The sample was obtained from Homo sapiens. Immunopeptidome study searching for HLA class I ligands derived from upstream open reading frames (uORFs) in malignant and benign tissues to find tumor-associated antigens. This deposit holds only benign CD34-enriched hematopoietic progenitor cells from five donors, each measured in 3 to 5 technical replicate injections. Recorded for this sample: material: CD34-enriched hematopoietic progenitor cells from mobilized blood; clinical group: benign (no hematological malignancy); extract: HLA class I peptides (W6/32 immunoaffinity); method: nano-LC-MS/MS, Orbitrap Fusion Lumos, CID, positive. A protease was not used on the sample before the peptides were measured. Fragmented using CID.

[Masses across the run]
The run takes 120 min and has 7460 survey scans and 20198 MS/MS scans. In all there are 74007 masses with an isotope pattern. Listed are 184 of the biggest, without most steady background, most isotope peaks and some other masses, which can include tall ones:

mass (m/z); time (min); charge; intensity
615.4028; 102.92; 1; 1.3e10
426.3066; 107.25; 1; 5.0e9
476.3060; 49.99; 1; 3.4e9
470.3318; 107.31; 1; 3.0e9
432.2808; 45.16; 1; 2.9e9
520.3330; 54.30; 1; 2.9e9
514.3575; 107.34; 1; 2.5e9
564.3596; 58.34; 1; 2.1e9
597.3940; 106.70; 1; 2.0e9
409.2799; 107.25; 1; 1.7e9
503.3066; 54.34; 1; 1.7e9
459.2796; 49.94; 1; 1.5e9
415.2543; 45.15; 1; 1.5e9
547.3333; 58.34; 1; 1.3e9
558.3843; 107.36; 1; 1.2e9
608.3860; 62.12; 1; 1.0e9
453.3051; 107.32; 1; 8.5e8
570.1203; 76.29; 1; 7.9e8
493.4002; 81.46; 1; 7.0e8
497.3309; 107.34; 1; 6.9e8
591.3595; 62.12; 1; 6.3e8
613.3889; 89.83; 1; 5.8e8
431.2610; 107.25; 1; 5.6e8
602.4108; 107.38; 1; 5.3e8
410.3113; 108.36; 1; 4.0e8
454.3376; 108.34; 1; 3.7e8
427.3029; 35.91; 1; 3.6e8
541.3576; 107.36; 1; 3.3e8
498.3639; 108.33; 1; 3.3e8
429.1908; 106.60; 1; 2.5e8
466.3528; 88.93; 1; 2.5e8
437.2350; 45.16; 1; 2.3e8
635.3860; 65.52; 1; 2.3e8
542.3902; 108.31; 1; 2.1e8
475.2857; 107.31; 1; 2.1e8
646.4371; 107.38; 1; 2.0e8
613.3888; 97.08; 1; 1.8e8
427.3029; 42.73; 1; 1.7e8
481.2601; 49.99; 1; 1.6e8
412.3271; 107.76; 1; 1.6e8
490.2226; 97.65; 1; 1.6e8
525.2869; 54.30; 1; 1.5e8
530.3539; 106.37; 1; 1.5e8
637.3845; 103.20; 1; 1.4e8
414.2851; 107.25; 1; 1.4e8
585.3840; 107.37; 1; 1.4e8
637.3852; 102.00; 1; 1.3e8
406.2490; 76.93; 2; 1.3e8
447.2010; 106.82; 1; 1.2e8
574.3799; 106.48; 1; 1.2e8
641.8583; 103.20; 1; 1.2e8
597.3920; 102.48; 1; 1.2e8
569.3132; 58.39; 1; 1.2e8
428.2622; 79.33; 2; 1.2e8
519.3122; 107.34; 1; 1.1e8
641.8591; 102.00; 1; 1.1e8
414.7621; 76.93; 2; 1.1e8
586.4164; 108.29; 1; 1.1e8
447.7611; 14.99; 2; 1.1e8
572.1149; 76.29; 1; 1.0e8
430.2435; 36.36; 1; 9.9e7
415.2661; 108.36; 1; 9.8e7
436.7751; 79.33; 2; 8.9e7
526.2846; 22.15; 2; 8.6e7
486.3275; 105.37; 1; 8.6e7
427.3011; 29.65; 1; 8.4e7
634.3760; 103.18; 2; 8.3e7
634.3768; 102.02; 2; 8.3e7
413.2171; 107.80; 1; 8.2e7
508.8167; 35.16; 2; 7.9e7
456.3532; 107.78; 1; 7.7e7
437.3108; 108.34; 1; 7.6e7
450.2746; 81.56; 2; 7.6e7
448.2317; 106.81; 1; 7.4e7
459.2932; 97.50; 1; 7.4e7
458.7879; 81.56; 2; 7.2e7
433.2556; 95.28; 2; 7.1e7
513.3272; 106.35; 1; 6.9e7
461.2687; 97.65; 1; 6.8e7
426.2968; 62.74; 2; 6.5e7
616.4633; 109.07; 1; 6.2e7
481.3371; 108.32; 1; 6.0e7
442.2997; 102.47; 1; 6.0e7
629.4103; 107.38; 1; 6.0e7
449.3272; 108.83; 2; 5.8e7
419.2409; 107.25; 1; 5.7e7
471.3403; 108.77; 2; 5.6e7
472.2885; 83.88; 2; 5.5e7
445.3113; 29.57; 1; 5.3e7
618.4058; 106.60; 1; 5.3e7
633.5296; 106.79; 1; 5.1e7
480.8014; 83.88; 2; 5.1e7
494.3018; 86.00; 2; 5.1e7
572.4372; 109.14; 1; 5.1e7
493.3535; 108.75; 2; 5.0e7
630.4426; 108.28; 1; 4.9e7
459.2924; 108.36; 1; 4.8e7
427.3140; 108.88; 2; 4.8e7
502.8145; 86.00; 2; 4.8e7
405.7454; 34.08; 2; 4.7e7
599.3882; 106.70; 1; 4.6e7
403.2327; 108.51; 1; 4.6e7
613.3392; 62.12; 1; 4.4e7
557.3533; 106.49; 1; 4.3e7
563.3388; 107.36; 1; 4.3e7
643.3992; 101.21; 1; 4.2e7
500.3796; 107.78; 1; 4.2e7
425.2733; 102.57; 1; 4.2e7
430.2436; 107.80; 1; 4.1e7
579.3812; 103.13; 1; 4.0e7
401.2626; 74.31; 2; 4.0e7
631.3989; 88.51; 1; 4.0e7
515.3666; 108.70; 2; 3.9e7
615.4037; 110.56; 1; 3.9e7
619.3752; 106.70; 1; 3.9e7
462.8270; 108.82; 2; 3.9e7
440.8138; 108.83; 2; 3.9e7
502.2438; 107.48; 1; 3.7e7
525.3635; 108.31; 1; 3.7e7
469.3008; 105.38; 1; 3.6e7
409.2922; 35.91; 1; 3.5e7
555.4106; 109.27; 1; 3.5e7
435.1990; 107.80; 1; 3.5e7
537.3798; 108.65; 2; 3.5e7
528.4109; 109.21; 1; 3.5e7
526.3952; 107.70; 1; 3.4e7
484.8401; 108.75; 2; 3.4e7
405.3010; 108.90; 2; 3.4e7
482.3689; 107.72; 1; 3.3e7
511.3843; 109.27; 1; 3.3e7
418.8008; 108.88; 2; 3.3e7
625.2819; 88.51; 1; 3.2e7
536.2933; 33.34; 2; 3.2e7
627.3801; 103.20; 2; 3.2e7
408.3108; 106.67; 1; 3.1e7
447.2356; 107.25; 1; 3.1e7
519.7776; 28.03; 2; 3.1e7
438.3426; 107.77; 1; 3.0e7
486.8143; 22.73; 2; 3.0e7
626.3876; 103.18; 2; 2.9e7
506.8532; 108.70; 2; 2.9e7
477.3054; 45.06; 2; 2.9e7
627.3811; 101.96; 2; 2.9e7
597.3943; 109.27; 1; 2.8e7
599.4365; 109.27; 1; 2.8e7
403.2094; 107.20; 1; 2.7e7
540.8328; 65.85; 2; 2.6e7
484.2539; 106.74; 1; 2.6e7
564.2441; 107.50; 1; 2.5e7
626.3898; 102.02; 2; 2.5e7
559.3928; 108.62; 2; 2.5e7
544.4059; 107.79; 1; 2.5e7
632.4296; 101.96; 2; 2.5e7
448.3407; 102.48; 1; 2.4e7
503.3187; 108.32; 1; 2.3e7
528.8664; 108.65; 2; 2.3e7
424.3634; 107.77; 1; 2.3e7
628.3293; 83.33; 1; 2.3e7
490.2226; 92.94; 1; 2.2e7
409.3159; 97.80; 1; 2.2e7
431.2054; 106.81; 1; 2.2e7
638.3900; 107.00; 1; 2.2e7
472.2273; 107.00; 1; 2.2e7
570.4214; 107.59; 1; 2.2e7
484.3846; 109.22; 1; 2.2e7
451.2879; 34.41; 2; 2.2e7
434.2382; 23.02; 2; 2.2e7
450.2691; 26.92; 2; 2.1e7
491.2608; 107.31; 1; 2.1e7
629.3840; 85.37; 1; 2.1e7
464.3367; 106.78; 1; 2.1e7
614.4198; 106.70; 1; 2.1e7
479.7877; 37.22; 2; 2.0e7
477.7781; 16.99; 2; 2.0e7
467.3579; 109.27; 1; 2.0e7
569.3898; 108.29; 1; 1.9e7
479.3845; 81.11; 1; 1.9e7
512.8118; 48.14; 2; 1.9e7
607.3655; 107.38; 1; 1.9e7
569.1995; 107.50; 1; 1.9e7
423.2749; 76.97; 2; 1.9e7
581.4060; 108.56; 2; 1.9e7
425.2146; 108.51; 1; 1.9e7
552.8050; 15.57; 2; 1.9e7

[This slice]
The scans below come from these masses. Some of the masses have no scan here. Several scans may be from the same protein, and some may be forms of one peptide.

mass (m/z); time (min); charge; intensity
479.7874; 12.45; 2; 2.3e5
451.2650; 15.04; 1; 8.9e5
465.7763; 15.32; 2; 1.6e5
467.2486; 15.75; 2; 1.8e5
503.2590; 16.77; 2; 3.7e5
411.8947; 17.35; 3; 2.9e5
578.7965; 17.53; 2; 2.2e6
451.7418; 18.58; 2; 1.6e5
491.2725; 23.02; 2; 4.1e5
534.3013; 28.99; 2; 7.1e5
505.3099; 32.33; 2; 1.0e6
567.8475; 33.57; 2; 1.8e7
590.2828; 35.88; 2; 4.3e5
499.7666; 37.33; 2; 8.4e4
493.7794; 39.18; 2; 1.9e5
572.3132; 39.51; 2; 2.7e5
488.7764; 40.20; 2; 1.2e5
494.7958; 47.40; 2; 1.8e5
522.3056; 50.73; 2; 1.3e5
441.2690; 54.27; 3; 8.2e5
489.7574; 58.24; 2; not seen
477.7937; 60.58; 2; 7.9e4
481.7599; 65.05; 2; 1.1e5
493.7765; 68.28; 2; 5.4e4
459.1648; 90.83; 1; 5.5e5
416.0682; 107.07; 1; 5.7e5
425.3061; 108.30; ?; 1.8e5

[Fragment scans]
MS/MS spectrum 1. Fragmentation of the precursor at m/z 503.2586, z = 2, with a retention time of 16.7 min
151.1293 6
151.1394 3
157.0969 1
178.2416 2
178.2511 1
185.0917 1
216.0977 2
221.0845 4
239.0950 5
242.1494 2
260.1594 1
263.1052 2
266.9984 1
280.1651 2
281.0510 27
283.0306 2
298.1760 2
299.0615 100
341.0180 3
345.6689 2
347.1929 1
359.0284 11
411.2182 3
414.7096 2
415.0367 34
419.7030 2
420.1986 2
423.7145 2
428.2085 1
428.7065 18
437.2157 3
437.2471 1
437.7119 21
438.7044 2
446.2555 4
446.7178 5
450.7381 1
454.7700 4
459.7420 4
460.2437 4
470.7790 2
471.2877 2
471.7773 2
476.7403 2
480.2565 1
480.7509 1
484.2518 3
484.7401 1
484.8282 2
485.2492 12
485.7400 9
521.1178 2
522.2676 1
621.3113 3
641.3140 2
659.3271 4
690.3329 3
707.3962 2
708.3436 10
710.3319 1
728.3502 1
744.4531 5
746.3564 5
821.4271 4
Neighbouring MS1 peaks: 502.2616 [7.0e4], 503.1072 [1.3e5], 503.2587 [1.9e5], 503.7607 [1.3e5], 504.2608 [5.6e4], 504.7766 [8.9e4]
Explained peaks: a_2 (157.0969), b_2 (185.0917), y_2-H2O (242.1494), y_2 (260.1594), b_3-H2O (280.1651), b_3 (298.1760), y_6-H2O++ (345.6689), y_3 (347.1929), y_7++ (411.2182), b_8-H2O++ (428.7065), b_8++ (437.7119), y_8-H2O++ (450.7381), y_8++ (459.7420), y_8++ iso1 (460.2437), y_4 (484.2518), b_5 (522.2676), y_5 (621.3113), b_6-H2O (641.3140), b_6 (659.3271), y_6-H2O (690.3329), y_6 (708.3436), b_7-H2O (728.3502), b_7 (746.3564), y_7 (821.4271)
Candidate: SPLSHHSQL
P(correct): 99%
Protein: Mitogen-activated protein kinase kinase kinase 1 (MAP3K1, Q13233)

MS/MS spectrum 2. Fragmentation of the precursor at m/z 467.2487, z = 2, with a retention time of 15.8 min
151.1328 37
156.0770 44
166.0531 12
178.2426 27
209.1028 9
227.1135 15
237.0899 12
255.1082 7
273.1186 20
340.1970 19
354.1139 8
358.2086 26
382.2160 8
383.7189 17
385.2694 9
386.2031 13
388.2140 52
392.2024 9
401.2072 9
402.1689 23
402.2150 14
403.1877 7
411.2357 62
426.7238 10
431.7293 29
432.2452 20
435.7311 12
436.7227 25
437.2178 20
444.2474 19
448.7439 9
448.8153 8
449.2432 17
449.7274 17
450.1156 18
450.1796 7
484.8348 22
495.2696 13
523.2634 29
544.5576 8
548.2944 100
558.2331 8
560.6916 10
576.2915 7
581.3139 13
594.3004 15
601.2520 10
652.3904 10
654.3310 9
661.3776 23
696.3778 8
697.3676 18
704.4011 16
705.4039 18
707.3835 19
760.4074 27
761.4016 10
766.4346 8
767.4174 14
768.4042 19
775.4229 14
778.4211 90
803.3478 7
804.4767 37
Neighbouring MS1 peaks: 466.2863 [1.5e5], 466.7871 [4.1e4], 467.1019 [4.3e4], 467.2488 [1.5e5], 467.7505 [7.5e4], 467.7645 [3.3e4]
Explained peaks: y_1 (156.0770), y_2-H2O (209.1028), y_2 (227.1135), b_3-H2O (255.1082), b_3 (273.1186), y_3 (340.1970), a_4 (358.2086), b_4 (386.2031), y_7++ (388.2140), y_4 (411.2357), y_8++ (431.7293), a_5 (495.2696), b_5 (523.2634), y_5 (548.2944), b_6-H2O (576.2915), b_6 (594.3004), y_6 (661.3776), b_7 (707.3835), b_8-H2O (760.4074), b_8-NH3 (761.4016), y_7 (775.4229), b_8 (778.4211)
Candidate: ASNLHALAH
P(correct): 99%
Protein: mRNA decay activator protein ZFP36L2 (ZFP36L2, P47974)

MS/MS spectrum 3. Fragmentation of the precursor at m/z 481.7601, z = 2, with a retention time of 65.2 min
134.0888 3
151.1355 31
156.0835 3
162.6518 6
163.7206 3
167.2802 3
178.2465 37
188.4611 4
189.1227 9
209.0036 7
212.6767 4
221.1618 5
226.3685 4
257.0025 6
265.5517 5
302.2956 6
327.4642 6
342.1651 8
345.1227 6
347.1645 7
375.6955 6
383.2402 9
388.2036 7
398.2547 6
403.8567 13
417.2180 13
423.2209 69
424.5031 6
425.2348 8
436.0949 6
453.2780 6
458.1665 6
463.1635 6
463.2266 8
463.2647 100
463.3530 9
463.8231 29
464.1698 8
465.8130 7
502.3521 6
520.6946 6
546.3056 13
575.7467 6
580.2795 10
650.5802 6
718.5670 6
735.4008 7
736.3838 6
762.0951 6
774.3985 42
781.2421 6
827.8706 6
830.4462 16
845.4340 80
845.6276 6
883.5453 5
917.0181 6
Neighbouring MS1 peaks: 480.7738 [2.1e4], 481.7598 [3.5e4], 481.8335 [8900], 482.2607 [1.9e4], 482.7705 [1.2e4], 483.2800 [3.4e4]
Explained peaks: y_2 (189.1227), b_3 (383.2402), y_4 (417.2180), b_7++ (423.2209), y_7++ (425.2348), b_4 (546.3056), y_5 (580.2795), y_6 (736.3838), b_6 (774.3985), b_7 (845.4340)
Candidate: (ac)-ALRYPMAV
P(correct): 99%
Protein: Large ribosomal subunit protein eL36 (RPL36, Q9Y3U8)

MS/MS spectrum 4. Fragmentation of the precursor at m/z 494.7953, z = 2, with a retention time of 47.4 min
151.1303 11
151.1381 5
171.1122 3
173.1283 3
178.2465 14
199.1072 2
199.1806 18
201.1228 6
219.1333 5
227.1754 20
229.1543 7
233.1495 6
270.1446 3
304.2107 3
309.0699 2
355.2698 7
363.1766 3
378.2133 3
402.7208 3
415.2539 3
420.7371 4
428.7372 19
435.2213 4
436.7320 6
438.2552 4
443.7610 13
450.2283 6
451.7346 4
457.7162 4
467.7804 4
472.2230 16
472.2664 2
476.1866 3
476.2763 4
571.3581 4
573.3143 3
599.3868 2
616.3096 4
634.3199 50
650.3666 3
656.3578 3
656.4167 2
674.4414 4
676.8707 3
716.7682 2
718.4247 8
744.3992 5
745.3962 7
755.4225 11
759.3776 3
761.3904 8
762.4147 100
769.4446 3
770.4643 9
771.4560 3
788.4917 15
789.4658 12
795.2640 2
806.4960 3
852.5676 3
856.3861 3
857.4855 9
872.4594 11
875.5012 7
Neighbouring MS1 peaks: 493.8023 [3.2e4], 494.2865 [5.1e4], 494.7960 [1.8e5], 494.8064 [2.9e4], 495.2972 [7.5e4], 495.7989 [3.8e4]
Explained peaks: a_2 (199.1806), y_2-H2O (201.1228), y_2 (219.1333), b_2 (227.1754), b_3 (355.2698), b_8-NH3++ (420.7371), y_8++ (438.2552), b_5 (599.3868), y_6-H2O (616.3096), y_6 (634.3199), b_6 (656.4167), y_7-H2O (744.3992), y_7-NH3 (745.3962), y_7 (762.4147), b_7 (770.4643), b_8 (857.4855), y_8 (875.5012)
Candidate: ILKPFGNSI
P(correct): 99%
Protein: Delta(14)-sterol reductase LBR (LBR, Q14739)

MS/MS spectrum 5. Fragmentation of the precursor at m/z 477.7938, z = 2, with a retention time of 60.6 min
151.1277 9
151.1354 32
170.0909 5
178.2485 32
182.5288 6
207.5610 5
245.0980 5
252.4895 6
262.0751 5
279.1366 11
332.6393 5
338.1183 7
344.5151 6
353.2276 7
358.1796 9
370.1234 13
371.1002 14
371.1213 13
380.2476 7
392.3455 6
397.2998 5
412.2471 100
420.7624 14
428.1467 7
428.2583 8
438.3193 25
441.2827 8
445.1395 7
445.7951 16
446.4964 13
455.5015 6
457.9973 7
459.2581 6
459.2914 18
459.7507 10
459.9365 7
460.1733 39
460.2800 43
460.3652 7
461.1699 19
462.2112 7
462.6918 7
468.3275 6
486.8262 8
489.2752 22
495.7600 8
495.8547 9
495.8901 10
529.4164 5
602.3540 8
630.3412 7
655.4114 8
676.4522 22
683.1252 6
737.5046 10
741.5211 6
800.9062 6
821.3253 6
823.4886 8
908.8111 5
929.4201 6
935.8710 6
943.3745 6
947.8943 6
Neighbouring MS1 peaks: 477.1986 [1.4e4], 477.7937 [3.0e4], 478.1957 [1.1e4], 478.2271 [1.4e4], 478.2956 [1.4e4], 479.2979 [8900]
Explained peaks: y_2 (279.1366), b_3 (353.2276), PLM(ox) internal (358.1796), b_7++ (412.2471), precursor-CH4SO++ (445.7951), y_4 (489.2752), y_5 (602.3540), b_6 (676.4522), b_7 (823.4886)
Candidate: RPVLPLM(ox)L
P(correct): 60%
Protein: Zinc finger SWIM domain-containing protein 8 (ZSWIM8, A7E2V4), if the peptide is right

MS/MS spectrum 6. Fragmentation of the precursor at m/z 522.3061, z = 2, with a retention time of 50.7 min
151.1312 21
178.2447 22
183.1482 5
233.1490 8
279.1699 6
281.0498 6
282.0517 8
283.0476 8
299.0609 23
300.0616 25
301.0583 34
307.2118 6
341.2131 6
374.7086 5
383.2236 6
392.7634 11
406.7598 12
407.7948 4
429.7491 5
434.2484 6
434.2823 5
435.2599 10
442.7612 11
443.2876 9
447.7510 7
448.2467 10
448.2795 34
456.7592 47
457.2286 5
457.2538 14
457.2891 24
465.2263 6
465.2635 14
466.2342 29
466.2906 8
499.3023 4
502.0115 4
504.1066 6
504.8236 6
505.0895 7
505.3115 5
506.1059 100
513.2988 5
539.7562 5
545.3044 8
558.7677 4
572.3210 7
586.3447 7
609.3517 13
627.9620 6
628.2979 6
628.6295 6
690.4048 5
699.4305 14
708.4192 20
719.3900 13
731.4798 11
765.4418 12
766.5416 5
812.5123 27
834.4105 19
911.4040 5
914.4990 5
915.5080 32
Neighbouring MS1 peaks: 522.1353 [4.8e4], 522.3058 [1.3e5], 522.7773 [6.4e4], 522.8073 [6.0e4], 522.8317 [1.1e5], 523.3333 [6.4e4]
Explained peaks: y_2 (279.1699), b_3-H2O (307.2118), b_7-NH3++ (374.7086), b_7++ (383.2236), y_4 (435.2599), b_8-H2O++ (447.7510), b_8-NH3++ (448.2467), b_8++ (456.7592), precursor-H2O++ (513.2988), y_5 (572.3210), b_5 (609.3517), b_6-H2O (690.4048), b_6 (708.4192), y_6 (719.3900), b_7 (765.4418), y_8 (915.5080)
Candidate: KPVFHVGFL
P(correct): 99%
Protein: DNA-directed RNA polymerase II subunit RPB1 (POLR2A, P24928)

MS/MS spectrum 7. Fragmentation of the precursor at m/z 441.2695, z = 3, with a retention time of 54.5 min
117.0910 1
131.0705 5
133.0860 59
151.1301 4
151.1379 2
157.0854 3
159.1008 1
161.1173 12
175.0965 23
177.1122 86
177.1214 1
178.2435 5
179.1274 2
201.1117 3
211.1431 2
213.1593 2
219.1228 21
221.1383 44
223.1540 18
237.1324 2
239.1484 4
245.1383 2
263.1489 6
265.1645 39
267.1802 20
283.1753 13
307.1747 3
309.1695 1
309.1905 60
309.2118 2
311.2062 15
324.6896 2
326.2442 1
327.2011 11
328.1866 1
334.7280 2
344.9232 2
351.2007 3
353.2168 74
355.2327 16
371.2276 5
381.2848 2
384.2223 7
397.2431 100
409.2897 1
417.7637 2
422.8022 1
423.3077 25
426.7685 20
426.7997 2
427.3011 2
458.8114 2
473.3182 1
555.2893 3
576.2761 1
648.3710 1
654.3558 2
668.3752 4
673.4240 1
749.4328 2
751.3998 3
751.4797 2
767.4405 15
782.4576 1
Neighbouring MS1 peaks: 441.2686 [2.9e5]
Explained peaks: no assignments
Candidate: none found

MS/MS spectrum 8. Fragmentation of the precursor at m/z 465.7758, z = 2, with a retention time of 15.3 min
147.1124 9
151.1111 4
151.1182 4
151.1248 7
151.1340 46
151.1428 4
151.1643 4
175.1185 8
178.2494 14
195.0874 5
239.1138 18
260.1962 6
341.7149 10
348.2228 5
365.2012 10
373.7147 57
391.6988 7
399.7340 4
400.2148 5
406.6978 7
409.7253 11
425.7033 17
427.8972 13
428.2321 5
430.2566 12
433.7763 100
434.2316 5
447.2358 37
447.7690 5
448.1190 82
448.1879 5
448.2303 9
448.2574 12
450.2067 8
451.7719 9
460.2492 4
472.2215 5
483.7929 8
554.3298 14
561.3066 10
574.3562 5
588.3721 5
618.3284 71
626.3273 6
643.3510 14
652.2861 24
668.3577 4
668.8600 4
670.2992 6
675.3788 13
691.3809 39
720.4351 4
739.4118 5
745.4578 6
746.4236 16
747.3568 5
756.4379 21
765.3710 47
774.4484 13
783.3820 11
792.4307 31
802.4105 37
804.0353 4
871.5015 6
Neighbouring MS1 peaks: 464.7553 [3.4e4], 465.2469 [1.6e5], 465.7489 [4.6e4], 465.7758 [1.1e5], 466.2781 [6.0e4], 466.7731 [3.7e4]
Explained peaks: y_1 (147.1124), y_7-CH4SO++ (341.7149), y_7-NH3++ (365.2012), y_7++ (373.7147), y_8++ (430.2566), precursor-CH4SO++ (433.7763), y_6-CH4SO (554.3298), y_5 (561.3066), y_6 (618.3284), b_8-CH4SO (720.4351), y_7 (746.4236)
Candidate: ALKGGPLM(ox)K
P(correct): 99%
Protein: A-kinase anchor protein 13 (AKAP13, Q12802)

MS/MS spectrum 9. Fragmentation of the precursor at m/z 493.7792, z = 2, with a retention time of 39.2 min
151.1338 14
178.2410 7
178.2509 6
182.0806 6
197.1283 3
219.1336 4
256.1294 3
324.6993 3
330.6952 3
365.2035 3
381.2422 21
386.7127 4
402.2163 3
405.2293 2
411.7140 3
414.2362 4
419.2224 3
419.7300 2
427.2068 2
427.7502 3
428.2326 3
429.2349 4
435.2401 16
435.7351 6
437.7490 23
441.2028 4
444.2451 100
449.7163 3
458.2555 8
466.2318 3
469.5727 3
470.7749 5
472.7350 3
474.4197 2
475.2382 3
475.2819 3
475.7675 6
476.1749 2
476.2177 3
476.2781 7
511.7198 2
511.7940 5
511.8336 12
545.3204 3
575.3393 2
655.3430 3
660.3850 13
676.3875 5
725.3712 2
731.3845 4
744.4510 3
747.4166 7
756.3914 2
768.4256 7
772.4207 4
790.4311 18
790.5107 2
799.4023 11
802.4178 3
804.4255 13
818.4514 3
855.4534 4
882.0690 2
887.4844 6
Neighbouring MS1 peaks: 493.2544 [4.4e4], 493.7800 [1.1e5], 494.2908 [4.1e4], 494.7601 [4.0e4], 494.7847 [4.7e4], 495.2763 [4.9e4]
Explained peaks: b_2 (197.1283), y_2 (219.1336), y_7-H2O++ (386.7127), b_8-H2O++ (419.2224), b_8++ (428.2326), y_4-H2O (429.2349), y_8-H2O++ (435.2401), y_8-NH3++ (435.7351), y_8++ (444.2451), y_5 (575.3393), b_6 (655.3430), y_6 (676.3875), b_7 (768.4256), y_7-H2O (772.4207), y_7 (790.4311), b_8 (855.4534), y_8 (887.4844)
Candidate: VPNTKDLSL
P(correct): 99%
Protein: Glutathione reductase, mitochondrial (GSR, P00390)

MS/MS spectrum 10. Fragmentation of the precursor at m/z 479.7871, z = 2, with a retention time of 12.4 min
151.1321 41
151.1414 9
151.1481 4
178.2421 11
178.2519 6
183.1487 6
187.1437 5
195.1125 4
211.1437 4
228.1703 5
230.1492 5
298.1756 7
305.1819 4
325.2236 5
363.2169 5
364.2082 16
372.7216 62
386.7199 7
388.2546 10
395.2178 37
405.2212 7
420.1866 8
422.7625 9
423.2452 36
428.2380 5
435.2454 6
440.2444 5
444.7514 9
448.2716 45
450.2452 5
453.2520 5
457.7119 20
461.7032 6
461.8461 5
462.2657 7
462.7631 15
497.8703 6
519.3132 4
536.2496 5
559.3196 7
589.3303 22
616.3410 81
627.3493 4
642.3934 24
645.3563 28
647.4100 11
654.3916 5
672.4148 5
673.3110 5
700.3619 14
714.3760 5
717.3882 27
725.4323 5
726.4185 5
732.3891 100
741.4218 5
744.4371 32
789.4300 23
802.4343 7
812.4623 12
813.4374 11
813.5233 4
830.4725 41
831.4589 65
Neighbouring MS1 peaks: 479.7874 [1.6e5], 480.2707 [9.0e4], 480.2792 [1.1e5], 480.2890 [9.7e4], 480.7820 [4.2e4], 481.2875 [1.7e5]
Explained peaks: a_2 (187.1437), b_3-H2O (325.2236), y_8-NH3++ (364.2082), y_8++ (372.7216), y_4 (388.2546), y_9++ (423.2452), y_6 (559.3196), y_7 (616.3410), b_8 (741.4218), y_8 (744.4371), b_9 (812.4623)
Candidate: ITKGGNIGAK
P(correct): 99%
Protein: Peroxisomal multifunctional enzyme type 2 (HSD17B4, P51659)

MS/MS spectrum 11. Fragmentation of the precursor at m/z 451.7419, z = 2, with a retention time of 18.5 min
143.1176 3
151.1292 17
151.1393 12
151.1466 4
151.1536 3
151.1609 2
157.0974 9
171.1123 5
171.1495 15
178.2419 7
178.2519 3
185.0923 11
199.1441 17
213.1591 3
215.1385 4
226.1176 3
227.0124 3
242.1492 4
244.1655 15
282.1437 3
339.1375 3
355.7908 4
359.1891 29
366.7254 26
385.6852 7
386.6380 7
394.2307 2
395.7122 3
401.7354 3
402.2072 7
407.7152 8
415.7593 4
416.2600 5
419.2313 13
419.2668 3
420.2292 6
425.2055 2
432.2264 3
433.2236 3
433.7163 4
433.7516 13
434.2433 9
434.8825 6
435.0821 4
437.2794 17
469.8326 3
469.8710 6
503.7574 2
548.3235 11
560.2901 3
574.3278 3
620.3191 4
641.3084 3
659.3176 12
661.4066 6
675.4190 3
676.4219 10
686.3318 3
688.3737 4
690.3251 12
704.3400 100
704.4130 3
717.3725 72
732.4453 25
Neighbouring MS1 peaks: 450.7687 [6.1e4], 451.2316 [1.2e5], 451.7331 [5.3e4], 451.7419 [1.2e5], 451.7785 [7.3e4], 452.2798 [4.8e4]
Explained peaks: a_2 (171.1495), b_2 (199.1441), y_2 (244.1655), y_8++ (402.2072), y_4 (432.2264), y_5 (560.2901), b_7-H2O (641.3084), b_7 (659.3176), y_7-H2O (686.3318), y_7 (704.3400)
Candidate: VVGSQGMPK
P(correct): 99%
Protein: T-complex protein 1 subunit alpha (TCP1, P17987)

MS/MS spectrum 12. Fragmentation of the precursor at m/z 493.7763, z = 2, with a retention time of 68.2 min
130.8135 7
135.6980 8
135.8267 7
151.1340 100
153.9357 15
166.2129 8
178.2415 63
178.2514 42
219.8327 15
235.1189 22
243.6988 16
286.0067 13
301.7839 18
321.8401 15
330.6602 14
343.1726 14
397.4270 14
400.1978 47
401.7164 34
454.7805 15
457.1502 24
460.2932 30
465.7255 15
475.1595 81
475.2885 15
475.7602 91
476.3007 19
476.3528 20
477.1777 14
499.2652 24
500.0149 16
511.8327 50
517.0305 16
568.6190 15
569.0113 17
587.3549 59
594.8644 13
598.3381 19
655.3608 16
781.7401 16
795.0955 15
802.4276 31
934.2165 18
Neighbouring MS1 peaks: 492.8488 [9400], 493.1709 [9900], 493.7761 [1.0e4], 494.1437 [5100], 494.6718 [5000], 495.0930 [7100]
Explained peaks: y_2-H2O (235.1189), y_3 (400.1978), y_7++ (401.7164), y_4 (499.2652), b_6 (587.3549), y_5 (598.3381), y_6 (655.3608), y_7 (802.4276)
Candidate: ALFGVVFPH
P(correct): 99%
Protein: HEAT repeat-containing protein 5B (HEATR5B, Q9P2D3)

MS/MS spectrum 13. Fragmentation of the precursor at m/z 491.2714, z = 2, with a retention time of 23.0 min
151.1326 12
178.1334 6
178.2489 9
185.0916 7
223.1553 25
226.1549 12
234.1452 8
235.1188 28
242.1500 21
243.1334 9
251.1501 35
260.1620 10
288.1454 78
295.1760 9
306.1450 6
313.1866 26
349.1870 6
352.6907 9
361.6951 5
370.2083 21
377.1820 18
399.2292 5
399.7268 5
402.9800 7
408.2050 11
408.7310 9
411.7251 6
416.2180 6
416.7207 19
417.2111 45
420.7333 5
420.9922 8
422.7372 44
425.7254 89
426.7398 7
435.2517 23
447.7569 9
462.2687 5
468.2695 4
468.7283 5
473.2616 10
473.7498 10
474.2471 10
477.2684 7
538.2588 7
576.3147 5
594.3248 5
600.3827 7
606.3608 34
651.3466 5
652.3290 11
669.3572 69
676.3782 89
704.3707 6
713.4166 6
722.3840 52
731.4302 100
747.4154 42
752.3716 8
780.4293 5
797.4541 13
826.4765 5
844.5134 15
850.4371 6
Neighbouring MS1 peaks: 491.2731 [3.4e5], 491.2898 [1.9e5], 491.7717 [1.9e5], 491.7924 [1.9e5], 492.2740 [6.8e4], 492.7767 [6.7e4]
Explained peaks: b_2 (185.0916), y_2-H2O (242.1500), y_2-NH3 (243.1334), y_2 (260.1620), b_3-H2O (295.1760), b_3 (313.1866), b_7-H2O++ (352.6907), b_7++ (361.6951), y_3-H2O (370.2083), y_7++ (399.2292), b_8-H2O++ (416.7207), b_8-NH3++ (417.2111), b_8++ (425.7254), y_8++ (447.7569), PPSQQ internal (538.2588), b_6-H2O (576.3147), b_6 (594.3248), y_6-H2O (651.3466), y_6-NH3 (652.3290), y_6 (669.3572), b_7-H2O (704.3707), b_7 (722.3840), y_7-NH3 (780.4293), y_7 (797.4541), b_8 (850.4371)
Candidate: SPKPPSQQL
P(correct): 99%
Protein: Inactive histone-lysine N-methyltransferase 2E (KMT2E, Q8IZD2)

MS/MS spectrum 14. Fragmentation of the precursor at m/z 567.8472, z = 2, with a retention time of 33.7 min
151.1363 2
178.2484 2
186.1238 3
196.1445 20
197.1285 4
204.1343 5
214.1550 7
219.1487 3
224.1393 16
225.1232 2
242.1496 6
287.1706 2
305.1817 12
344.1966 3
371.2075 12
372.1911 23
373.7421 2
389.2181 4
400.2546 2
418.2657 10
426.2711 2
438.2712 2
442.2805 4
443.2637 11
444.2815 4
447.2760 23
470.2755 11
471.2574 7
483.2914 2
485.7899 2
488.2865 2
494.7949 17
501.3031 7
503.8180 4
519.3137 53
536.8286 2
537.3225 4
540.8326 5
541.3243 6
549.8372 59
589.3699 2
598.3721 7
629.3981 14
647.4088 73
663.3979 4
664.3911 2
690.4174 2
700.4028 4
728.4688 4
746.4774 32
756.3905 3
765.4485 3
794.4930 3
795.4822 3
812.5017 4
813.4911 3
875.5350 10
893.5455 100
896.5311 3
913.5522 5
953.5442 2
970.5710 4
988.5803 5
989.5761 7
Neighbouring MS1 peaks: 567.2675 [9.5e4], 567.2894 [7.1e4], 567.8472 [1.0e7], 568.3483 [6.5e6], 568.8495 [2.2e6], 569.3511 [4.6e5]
Explained peaks: y_2-H2O (186.1238), y_2 (204.1343), a_2 (214.1550), b_2-H2O (224.1393), b_2-NH3 (225.1232), b_2 (242.1496), y_3-H2O (287.1706), y_3 (305.1817), b_3-H2O (371.2075), b_3-NH3 (372.1911), y_7++ (373.7421), b_3 (389.2181), y_4-H2O (400.2546), y_4 (418.2657), y_8-H2O++ (438.2712), KTLT internal (444.2815), y_8++ (447.2760), b_4-H2O (470.2755), b_4-NH3 (471.2574), b_9-H2O++ (485.7899), b_4 (488.2865), b_9++ (494.7949), y_5-H2O (501.3031), y_9++ (503.8180), y_5 (519.3137), b_5-H2O (598.3721), y_6-H2O (629.3981), y_6 (647.4088), b_6-NH3 (700.4028), y_7-H2O (728.4688), y_7 (746.4774), b_7-H2O (812.5017), b_7-NH3 (813.4911), y_8-H2O (875.5350), y_8 (893.5455), b_8-H2O (913.5522), b_9-H2O (970.5710), b_9 (988.5803)
Candidate: QIFVKTLTGK
P(correct): 99%
Protein: Ubiquitin-ribosomal protein eS31 fusion protein (RPS27A, P62979) (or a close relative)

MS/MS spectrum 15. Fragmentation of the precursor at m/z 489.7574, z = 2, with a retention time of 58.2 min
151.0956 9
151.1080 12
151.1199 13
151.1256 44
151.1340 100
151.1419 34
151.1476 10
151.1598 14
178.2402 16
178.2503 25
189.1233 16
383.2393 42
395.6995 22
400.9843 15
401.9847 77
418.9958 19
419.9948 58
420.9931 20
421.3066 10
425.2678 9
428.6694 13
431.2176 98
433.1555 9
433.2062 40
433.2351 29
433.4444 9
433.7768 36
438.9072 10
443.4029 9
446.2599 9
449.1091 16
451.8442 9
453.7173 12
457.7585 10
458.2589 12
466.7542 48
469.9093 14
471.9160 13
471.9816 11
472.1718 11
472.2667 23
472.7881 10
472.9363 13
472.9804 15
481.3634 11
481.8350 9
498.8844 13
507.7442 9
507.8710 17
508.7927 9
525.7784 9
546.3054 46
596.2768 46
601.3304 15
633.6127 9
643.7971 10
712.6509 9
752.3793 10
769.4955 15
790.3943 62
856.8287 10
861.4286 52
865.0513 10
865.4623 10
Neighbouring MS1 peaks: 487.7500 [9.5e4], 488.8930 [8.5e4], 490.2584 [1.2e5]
Compared with scan 3, this peptide measures about 15.99 Da heavier. The peaks in common include that scan's b_3, b_4 and y_2. Moved by the same mass, divided by the ion's charge: that scan's b_6 to 790.3943, b_7 to 861.4286, b_7++ to 431.2176, y_4 to 433.2062, y_5 to 596.2768.
Explained peaks: y_2 (189.1233), b_3 (383.2393), b_6++ (395.6995), b_7++ (431.2176), y_4 (433.2062), y_7++ (433.2351), precursor-CH4SO++ (457.7585), b_4 (546.3054), y_5 (596.2768), y_6 (752.3793), b_6 (790.3943), b_7 (861.4286), y_7 (865.4623)
Candidate: (ac)-ALRYPM(ox)AV
P(correct): 99%
Protein: Large ribosomal subunit protein eL36 (RPL36, Q9Y3U8)

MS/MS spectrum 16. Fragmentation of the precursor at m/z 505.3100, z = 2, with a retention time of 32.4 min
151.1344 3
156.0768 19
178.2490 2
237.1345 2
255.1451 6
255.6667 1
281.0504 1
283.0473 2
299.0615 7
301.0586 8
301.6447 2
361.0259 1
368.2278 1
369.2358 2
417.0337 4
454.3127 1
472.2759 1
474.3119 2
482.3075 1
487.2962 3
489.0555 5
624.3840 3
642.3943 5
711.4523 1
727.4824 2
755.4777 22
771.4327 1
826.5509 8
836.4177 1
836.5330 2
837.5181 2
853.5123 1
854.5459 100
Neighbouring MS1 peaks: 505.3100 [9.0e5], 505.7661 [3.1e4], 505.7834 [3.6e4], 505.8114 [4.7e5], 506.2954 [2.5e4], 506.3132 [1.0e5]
Explained peaks: y_1 (156.0768), y_2-H2O (237.1345), y_2 (255.1451), y_3 (368.2278), b_7-H2O++ (369.2358), b_4 (454.3127), b_6-H2O (624.3840), b_6 (642.3943), a_7 (727.4824), b_7 (755.4777), a_8 (826.5509), b_8-H2O (836.5330), b_8-NH3 (837.5181), y_8 (853.5123), b_8 (854.5459)
Candidate: RLLASTLVH
P(correct): 99%
Protein: Bcl-2-associated transcription factor 1 (BCLAF1, Q9NYF8)

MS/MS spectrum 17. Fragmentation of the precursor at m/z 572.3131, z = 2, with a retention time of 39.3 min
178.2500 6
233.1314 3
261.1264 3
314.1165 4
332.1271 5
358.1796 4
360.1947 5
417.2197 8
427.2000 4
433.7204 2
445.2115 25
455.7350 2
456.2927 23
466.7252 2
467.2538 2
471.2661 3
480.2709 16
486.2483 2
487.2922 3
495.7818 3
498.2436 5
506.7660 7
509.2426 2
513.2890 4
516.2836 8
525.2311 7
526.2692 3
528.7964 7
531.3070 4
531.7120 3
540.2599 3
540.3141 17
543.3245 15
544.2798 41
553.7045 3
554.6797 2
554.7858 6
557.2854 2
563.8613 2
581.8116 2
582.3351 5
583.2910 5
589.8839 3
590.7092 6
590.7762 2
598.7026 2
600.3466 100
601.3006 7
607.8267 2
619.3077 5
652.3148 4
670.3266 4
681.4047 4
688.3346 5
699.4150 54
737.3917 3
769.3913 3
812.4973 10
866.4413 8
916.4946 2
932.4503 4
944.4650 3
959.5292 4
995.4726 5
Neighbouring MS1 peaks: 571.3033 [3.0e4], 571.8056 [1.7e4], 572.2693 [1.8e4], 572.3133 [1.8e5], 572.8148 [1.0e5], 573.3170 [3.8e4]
Explained peaks: M(ox)I-CO internal (233.1314), M(ox)I internal (261.1264), b_3-H2O (314.1165), b_3 (332.1271), PM(ox)I internal (358.1796), M(ox)IV internal (360.1947), a_4 (417.2197), b_4-H2O (427.2000), b_4 (445.2115), y_4 (456.2927), y_9-H2O++ (471.2661), y_9++ (480.2709), b_10++ (506.7660), a_5 (516.2836), b_5-H2O (526.2692), y_10++ (528.7964), precursor-CH4SO++ (540.3141), y_5 (543.3245), b_5 (544.2798), y_6-H2O (582.3351), b_6-H2O (583.2910), y_6 (600.3466), b_6 (601.3006), b_7-H2O (670.3266), y_7-H2O (681.4047), b_7 (688.3346), y_7 (699.4150), y_8 (812.4973), y_9 (959.5292)
Candidate: SPM(ox)IVGSPRAL
P(correct): 99%
Protein: Myeloid-associated differentiation marker (MYADM, Q96S97)

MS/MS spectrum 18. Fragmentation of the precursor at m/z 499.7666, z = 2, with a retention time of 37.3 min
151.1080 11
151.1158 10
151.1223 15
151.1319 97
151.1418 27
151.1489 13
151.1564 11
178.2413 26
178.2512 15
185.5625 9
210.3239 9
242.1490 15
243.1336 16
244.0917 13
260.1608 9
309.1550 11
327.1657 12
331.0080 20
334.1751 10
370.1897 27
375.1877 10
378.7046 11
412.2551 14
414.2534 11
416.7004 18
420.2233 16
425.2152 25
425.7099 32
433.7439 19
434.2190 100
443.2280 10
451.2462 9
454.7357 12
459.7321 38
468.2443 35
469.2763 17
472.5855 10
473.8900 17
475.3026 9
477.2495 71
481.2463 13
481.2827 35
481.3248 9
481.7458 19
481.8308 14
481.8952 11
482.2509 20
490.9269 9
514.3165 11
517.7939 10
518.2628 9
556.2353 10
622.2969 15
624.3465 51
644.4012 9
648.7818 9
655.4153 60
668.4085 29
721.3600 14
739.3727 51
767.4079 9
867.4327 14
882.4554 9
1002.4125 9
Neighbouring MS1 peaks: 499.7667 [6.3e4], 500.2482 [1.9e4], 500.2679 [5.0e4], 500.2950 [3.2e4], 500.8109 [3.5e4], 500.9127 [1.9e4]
Explained peaks: y_2-H2O (242.1490), y_2-NH3 (243.1336), y_2 (260.1608), b_7++ (370.1897), y_3 (375.1877), b_8-H2O++ (425.2152), b_8-NH3++ (425.7099), b_8++ (434.2190), b_6 (624.3465), b_7-H2O (721.3600), b_7 (739.3727), b_8 (867.4327)
Candidate: GPREALDQL
P(correct): 90%
Protein: Neurotrophin receptor-interacting factor homolog (ZNF274, Q96GC6)

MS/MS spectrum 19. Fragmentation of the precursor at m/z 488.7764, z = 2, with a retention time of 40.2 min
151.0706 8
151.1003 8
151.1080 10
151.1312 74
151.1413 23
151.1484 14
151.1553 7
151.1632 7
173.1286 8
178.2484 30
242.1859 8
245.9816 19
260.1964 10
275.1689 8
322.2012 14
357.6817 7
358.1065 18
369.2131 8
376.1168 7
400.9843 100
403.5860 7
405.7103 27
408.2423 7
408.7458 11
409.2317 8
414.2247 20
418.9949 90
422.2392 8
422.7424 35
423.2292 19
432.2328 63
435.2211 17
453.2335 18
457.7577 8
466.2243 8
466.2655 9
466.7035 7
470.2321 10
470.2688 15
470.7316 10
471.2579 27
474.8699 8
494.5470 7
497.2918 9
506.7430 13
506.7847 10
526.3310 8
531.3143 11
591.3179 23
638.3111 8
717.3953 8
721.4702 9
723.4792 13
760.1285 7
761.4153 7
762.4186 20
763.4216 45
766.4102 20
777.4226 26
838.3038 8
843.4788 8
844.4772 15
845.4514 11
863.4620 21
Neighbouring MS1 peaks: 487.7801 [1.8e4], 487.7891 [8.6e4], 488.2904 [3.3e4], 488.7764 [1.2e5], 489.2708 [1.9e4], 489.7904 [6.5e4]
Explained peaks: b_8-H2O++ (414.2247), b_8++ (423.2292), y_8++ (432.2328), y_6 (638.3111), b_7 (717.3953), y_7 (766.4102), b_8 (845.4514), y_8 (863.4620)
Candidate: LPKSFGSQL
P(correct): 99%
Protein: Protein FAM13A (FAM13A, O94988)

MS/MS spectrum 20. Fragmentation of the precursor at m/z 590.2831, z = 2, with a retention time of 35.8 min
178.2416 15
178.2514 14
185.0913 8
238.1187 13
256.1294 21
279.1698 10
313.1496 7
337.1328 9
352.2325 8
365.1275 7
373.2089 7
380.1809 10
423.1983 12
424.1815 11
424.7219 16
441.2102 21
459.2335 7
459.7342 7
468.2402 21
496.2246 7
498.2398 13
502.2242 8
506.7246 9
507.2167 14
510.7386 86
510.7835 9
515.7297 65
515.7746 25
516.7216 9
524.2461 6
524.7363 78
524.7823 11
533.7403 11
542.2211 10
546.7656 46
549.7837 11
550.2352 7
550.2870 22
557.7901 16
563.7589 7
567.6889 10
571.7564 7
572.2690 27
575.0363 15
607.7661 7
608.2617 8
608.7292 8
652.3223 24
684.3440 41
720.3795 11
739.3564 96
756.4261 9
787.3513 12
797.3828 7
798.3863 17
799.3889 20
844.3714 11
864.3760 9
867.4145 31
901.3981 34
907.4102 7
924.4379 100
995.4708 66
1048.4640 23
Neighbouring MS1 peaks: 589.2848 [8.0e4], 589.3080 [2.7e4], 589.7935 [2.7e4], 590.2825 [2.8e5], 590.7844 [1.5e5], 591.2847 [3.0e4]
Explained peaks: b_2 (185.0913), b_3-H2O (238.1187), b_3 (256.1294), y_2 (279.1698), b_4 (313.1496), CGGF internal (365.1275), b_5-H2O (423.1983), b_5-NH3 (424.1815), b_5 (441.2102), y_5 (496.2246), y_10++ (498.2398), b_11-H2O++ (515.7297), b_11++ (524.7363), y_11++ (546.7656), y_6 (652.3223), b_7 (684.3440), y_7 (739.3564), b_8 (787.3513), b_9 (844.3714), y_8 (867.4145), b_10 (901.3981), y_9-NH3 (907.4102), y_9 (924.4379), y_10 (995.4708), b_11 (1048.4640)
Candidate: SPAGQSRCGGFL
P(correct): 99%
Protein: Cathepsin G (CTSG, P08311)

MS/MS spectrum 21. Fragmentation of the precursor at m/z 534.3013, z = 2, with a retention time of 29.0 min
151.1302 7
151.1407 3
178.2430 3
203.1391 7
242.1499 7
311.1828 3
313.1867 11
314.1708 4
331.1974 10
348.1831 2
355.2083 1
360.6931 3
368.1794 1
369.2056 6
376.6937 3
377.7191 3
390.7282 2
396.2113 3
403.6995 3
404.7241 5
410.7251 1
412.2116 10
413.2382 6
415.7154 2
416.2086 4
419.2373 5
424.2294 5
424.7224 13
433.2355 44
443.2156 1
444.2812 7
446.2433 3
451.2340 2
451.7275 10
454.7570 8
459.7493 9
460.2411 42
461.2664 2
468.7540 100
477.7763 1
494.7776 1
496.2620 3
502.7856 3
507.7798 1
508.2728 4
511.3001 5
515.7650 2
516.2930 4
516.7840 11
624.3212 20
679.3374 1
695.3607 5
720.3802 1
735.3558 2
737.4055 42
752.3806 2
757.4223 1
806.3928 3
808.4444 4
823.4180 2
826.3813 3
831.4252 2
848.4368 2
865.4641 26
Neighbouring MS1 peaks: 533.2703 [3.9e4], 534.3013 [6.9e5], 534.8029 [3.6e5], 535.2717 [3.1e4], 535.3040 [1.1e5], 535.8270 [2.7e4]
Explained peaks: y_2 (203.1391), QI internal (242.1499), b_3 (311.1828), y_3-H2O (313.1867), y_3-NH3 (314.1708), y_3 (331.1974), b_7-NH3++ (360.6931), b_7++ (369.2056), b_8-H2O++ (424.2294), b_8-NH3++ (424.7224), b_8++ (433.2355), y_4 (444.2812), b_9-H2O++ (459.7493), b_9-NH3++ (460.2411), b_9++ (468.7540), b_5 (496.2620), b_6 (624.3212), b_7-NH3 (720.3802), b_7 (737.4055), y_7 (757.4223), b_8-NH3 (848.4368), b_8 (865.4641)
Candidate: GPRNAQIQAL
P(correct): 99%
Protein: Neurotrophin receptor-interacting factor homolog (ZNF274, Q96GC6)

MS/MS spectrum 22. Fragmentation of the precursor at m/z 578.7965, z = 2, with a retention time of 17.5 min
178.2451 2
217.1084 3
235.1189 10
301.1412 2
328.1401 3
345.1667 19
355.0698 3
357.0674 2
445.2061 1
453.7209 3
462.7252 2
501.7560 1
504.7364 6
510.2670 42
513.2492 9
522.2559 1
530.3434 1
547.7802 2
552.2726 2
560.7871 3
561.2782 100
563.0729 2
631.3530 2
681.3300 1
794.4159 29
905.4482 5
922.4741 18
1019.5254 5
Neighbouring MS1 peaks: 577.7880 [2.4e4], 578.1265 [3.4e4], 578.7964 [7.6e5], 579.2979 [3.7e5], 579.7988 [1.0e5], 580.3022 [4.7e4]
Explained peaks: b_2-H2O (217.1084), b_2 (235.1189), b_3-H2O (345.1667), b_7-H2O++ (453.7209), b_7++ (462.7252), y_8-NH3++ (501.7560), b_8-NH3++ (504.7364), y_8++ (510.2670), b_8++ (513.2492), y_5 (631.3530), y_6 (794.4159), y_7-NH3 (905.4482), y_7 (922.4741), y_8 (1019.5254)
Candidate: HPQYNQRTI
P(correct): 99%
Protein: Cathepsin G (CTSG, P08311)

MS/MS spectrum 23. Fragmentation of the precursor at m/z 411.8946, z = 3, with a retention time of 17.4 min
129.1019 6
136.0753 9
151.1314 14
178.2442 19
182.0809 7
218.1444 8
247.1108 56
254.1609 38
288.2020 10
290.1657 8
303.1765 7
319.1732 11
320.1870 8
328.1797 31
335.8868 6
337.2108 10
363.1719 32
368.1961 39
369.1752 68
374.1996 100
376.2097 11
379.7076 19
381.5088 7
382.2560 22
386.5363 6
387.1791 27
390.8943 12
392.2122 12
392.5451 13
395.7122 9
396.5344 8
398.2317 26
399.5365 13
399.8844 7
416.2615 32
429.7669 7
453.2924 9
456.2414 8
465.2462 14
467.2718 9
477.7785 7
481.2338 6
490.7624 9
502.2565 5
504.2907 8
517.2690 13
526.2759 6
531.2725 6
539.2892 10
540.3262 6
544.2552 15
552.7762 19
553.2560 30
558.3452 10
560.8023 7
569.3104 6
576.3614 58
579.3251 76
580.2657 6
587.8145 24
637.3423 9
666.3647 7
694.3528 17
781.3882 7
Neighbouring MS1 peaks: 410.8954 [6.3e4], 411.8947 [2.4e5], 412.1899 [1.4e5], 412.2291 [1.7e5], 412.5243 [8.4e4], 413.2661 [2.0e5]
Explained peaks: Y immonium (136.0753), b_4-H2O++ (218.1444), b_2 (254.1609), y_2 (288.2020), y_4++ (290.1657), b_6-H2O++ (319.1732), b_6++ (328.1797), b_3 (382.2560), y_3 (416.2615), b_4 (453.2924), y_8++ (490.7624), y_9++ (539.2892), b_5 (540.3262), y_4 (579.3251), b_6-H2O (637.3423), y_5 (694.3528), y_6 (781.3882)
Candidate: RPKASDYQRL
P(correct): 99%
Protein: Trans-Golgi network integral membrane protein 2 (TGOLN2, O43493)

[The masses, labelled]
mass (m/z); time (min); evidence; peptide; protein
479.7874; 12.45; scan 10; ITKGGNIGAK; HSD17B4
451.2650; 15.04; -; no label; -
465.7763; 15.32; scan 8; ALKGGPLM(ox)K; AKAP13
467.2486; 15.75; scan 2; ASNLHALAH; ZFP36L2
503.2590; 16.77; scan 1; SPLSHHSQL; MAP3K1
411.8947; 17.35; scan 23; RPKASDYQRL; TGOLN2
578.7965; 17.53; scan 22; HPQYNQRTI; CTSG
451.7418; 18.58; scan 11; VVGSQGMPK; TCP1
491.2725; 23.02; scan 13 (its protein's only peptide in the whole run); SPKPPSQQL; KMT2E (rests on one peptide)
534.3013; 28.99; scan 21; GPRNAQIQAL; ZNF274
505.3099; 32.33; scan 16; RLLASTLVH; BCLAF1
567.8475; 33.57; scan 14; QIFVKTLTGK; RPS27A (or a close relative)
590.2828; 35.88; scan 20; SPAGQSRCGGFL; CTSG
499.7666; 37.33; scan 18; GPREALDQL; ZNF274
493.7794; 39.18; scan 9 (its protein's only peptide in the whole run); VPNTKDLSL; GSR (rests on one peptide)
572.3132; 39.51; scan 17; SPM(ox)IVGSPRAL; MYADM
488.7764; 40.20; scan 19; LPKSFGSQL; FAM13A
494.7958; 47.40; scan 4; ILKPFGNSI; LBR
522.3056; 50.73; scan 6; KPVFHVGFL; POLR2A
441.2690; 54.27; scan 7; no label; -
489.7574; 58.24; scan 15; (ac)-ALRYPM(ox)AV; RPL36
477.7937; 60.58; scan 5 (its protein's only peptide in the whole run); RPVLPLM(ox)L (uncertain); ZSWIM8, if the peptide is right (rests on one peptide)
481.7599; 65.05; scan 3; (ac)-ALRYPMAV; RPL36
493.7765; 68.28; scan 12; ALFGVVFPH; HEATR5B
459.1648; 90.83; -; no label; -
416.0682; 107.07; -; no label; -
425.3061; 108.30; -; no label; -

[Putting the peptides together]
- Scans 18 and 21: 2 peptides of Neurotrophin receptor-interacting factor homolog (ZNF274, Q96GC6). These scans cover residues 122-131 and 174-182 of its 653 residues.
- Scans 20 and 22: 2 peptides of Cathepsin G (CTSG, P08311). These scans cover residues 42-53 and 97-105 of its 255 residues.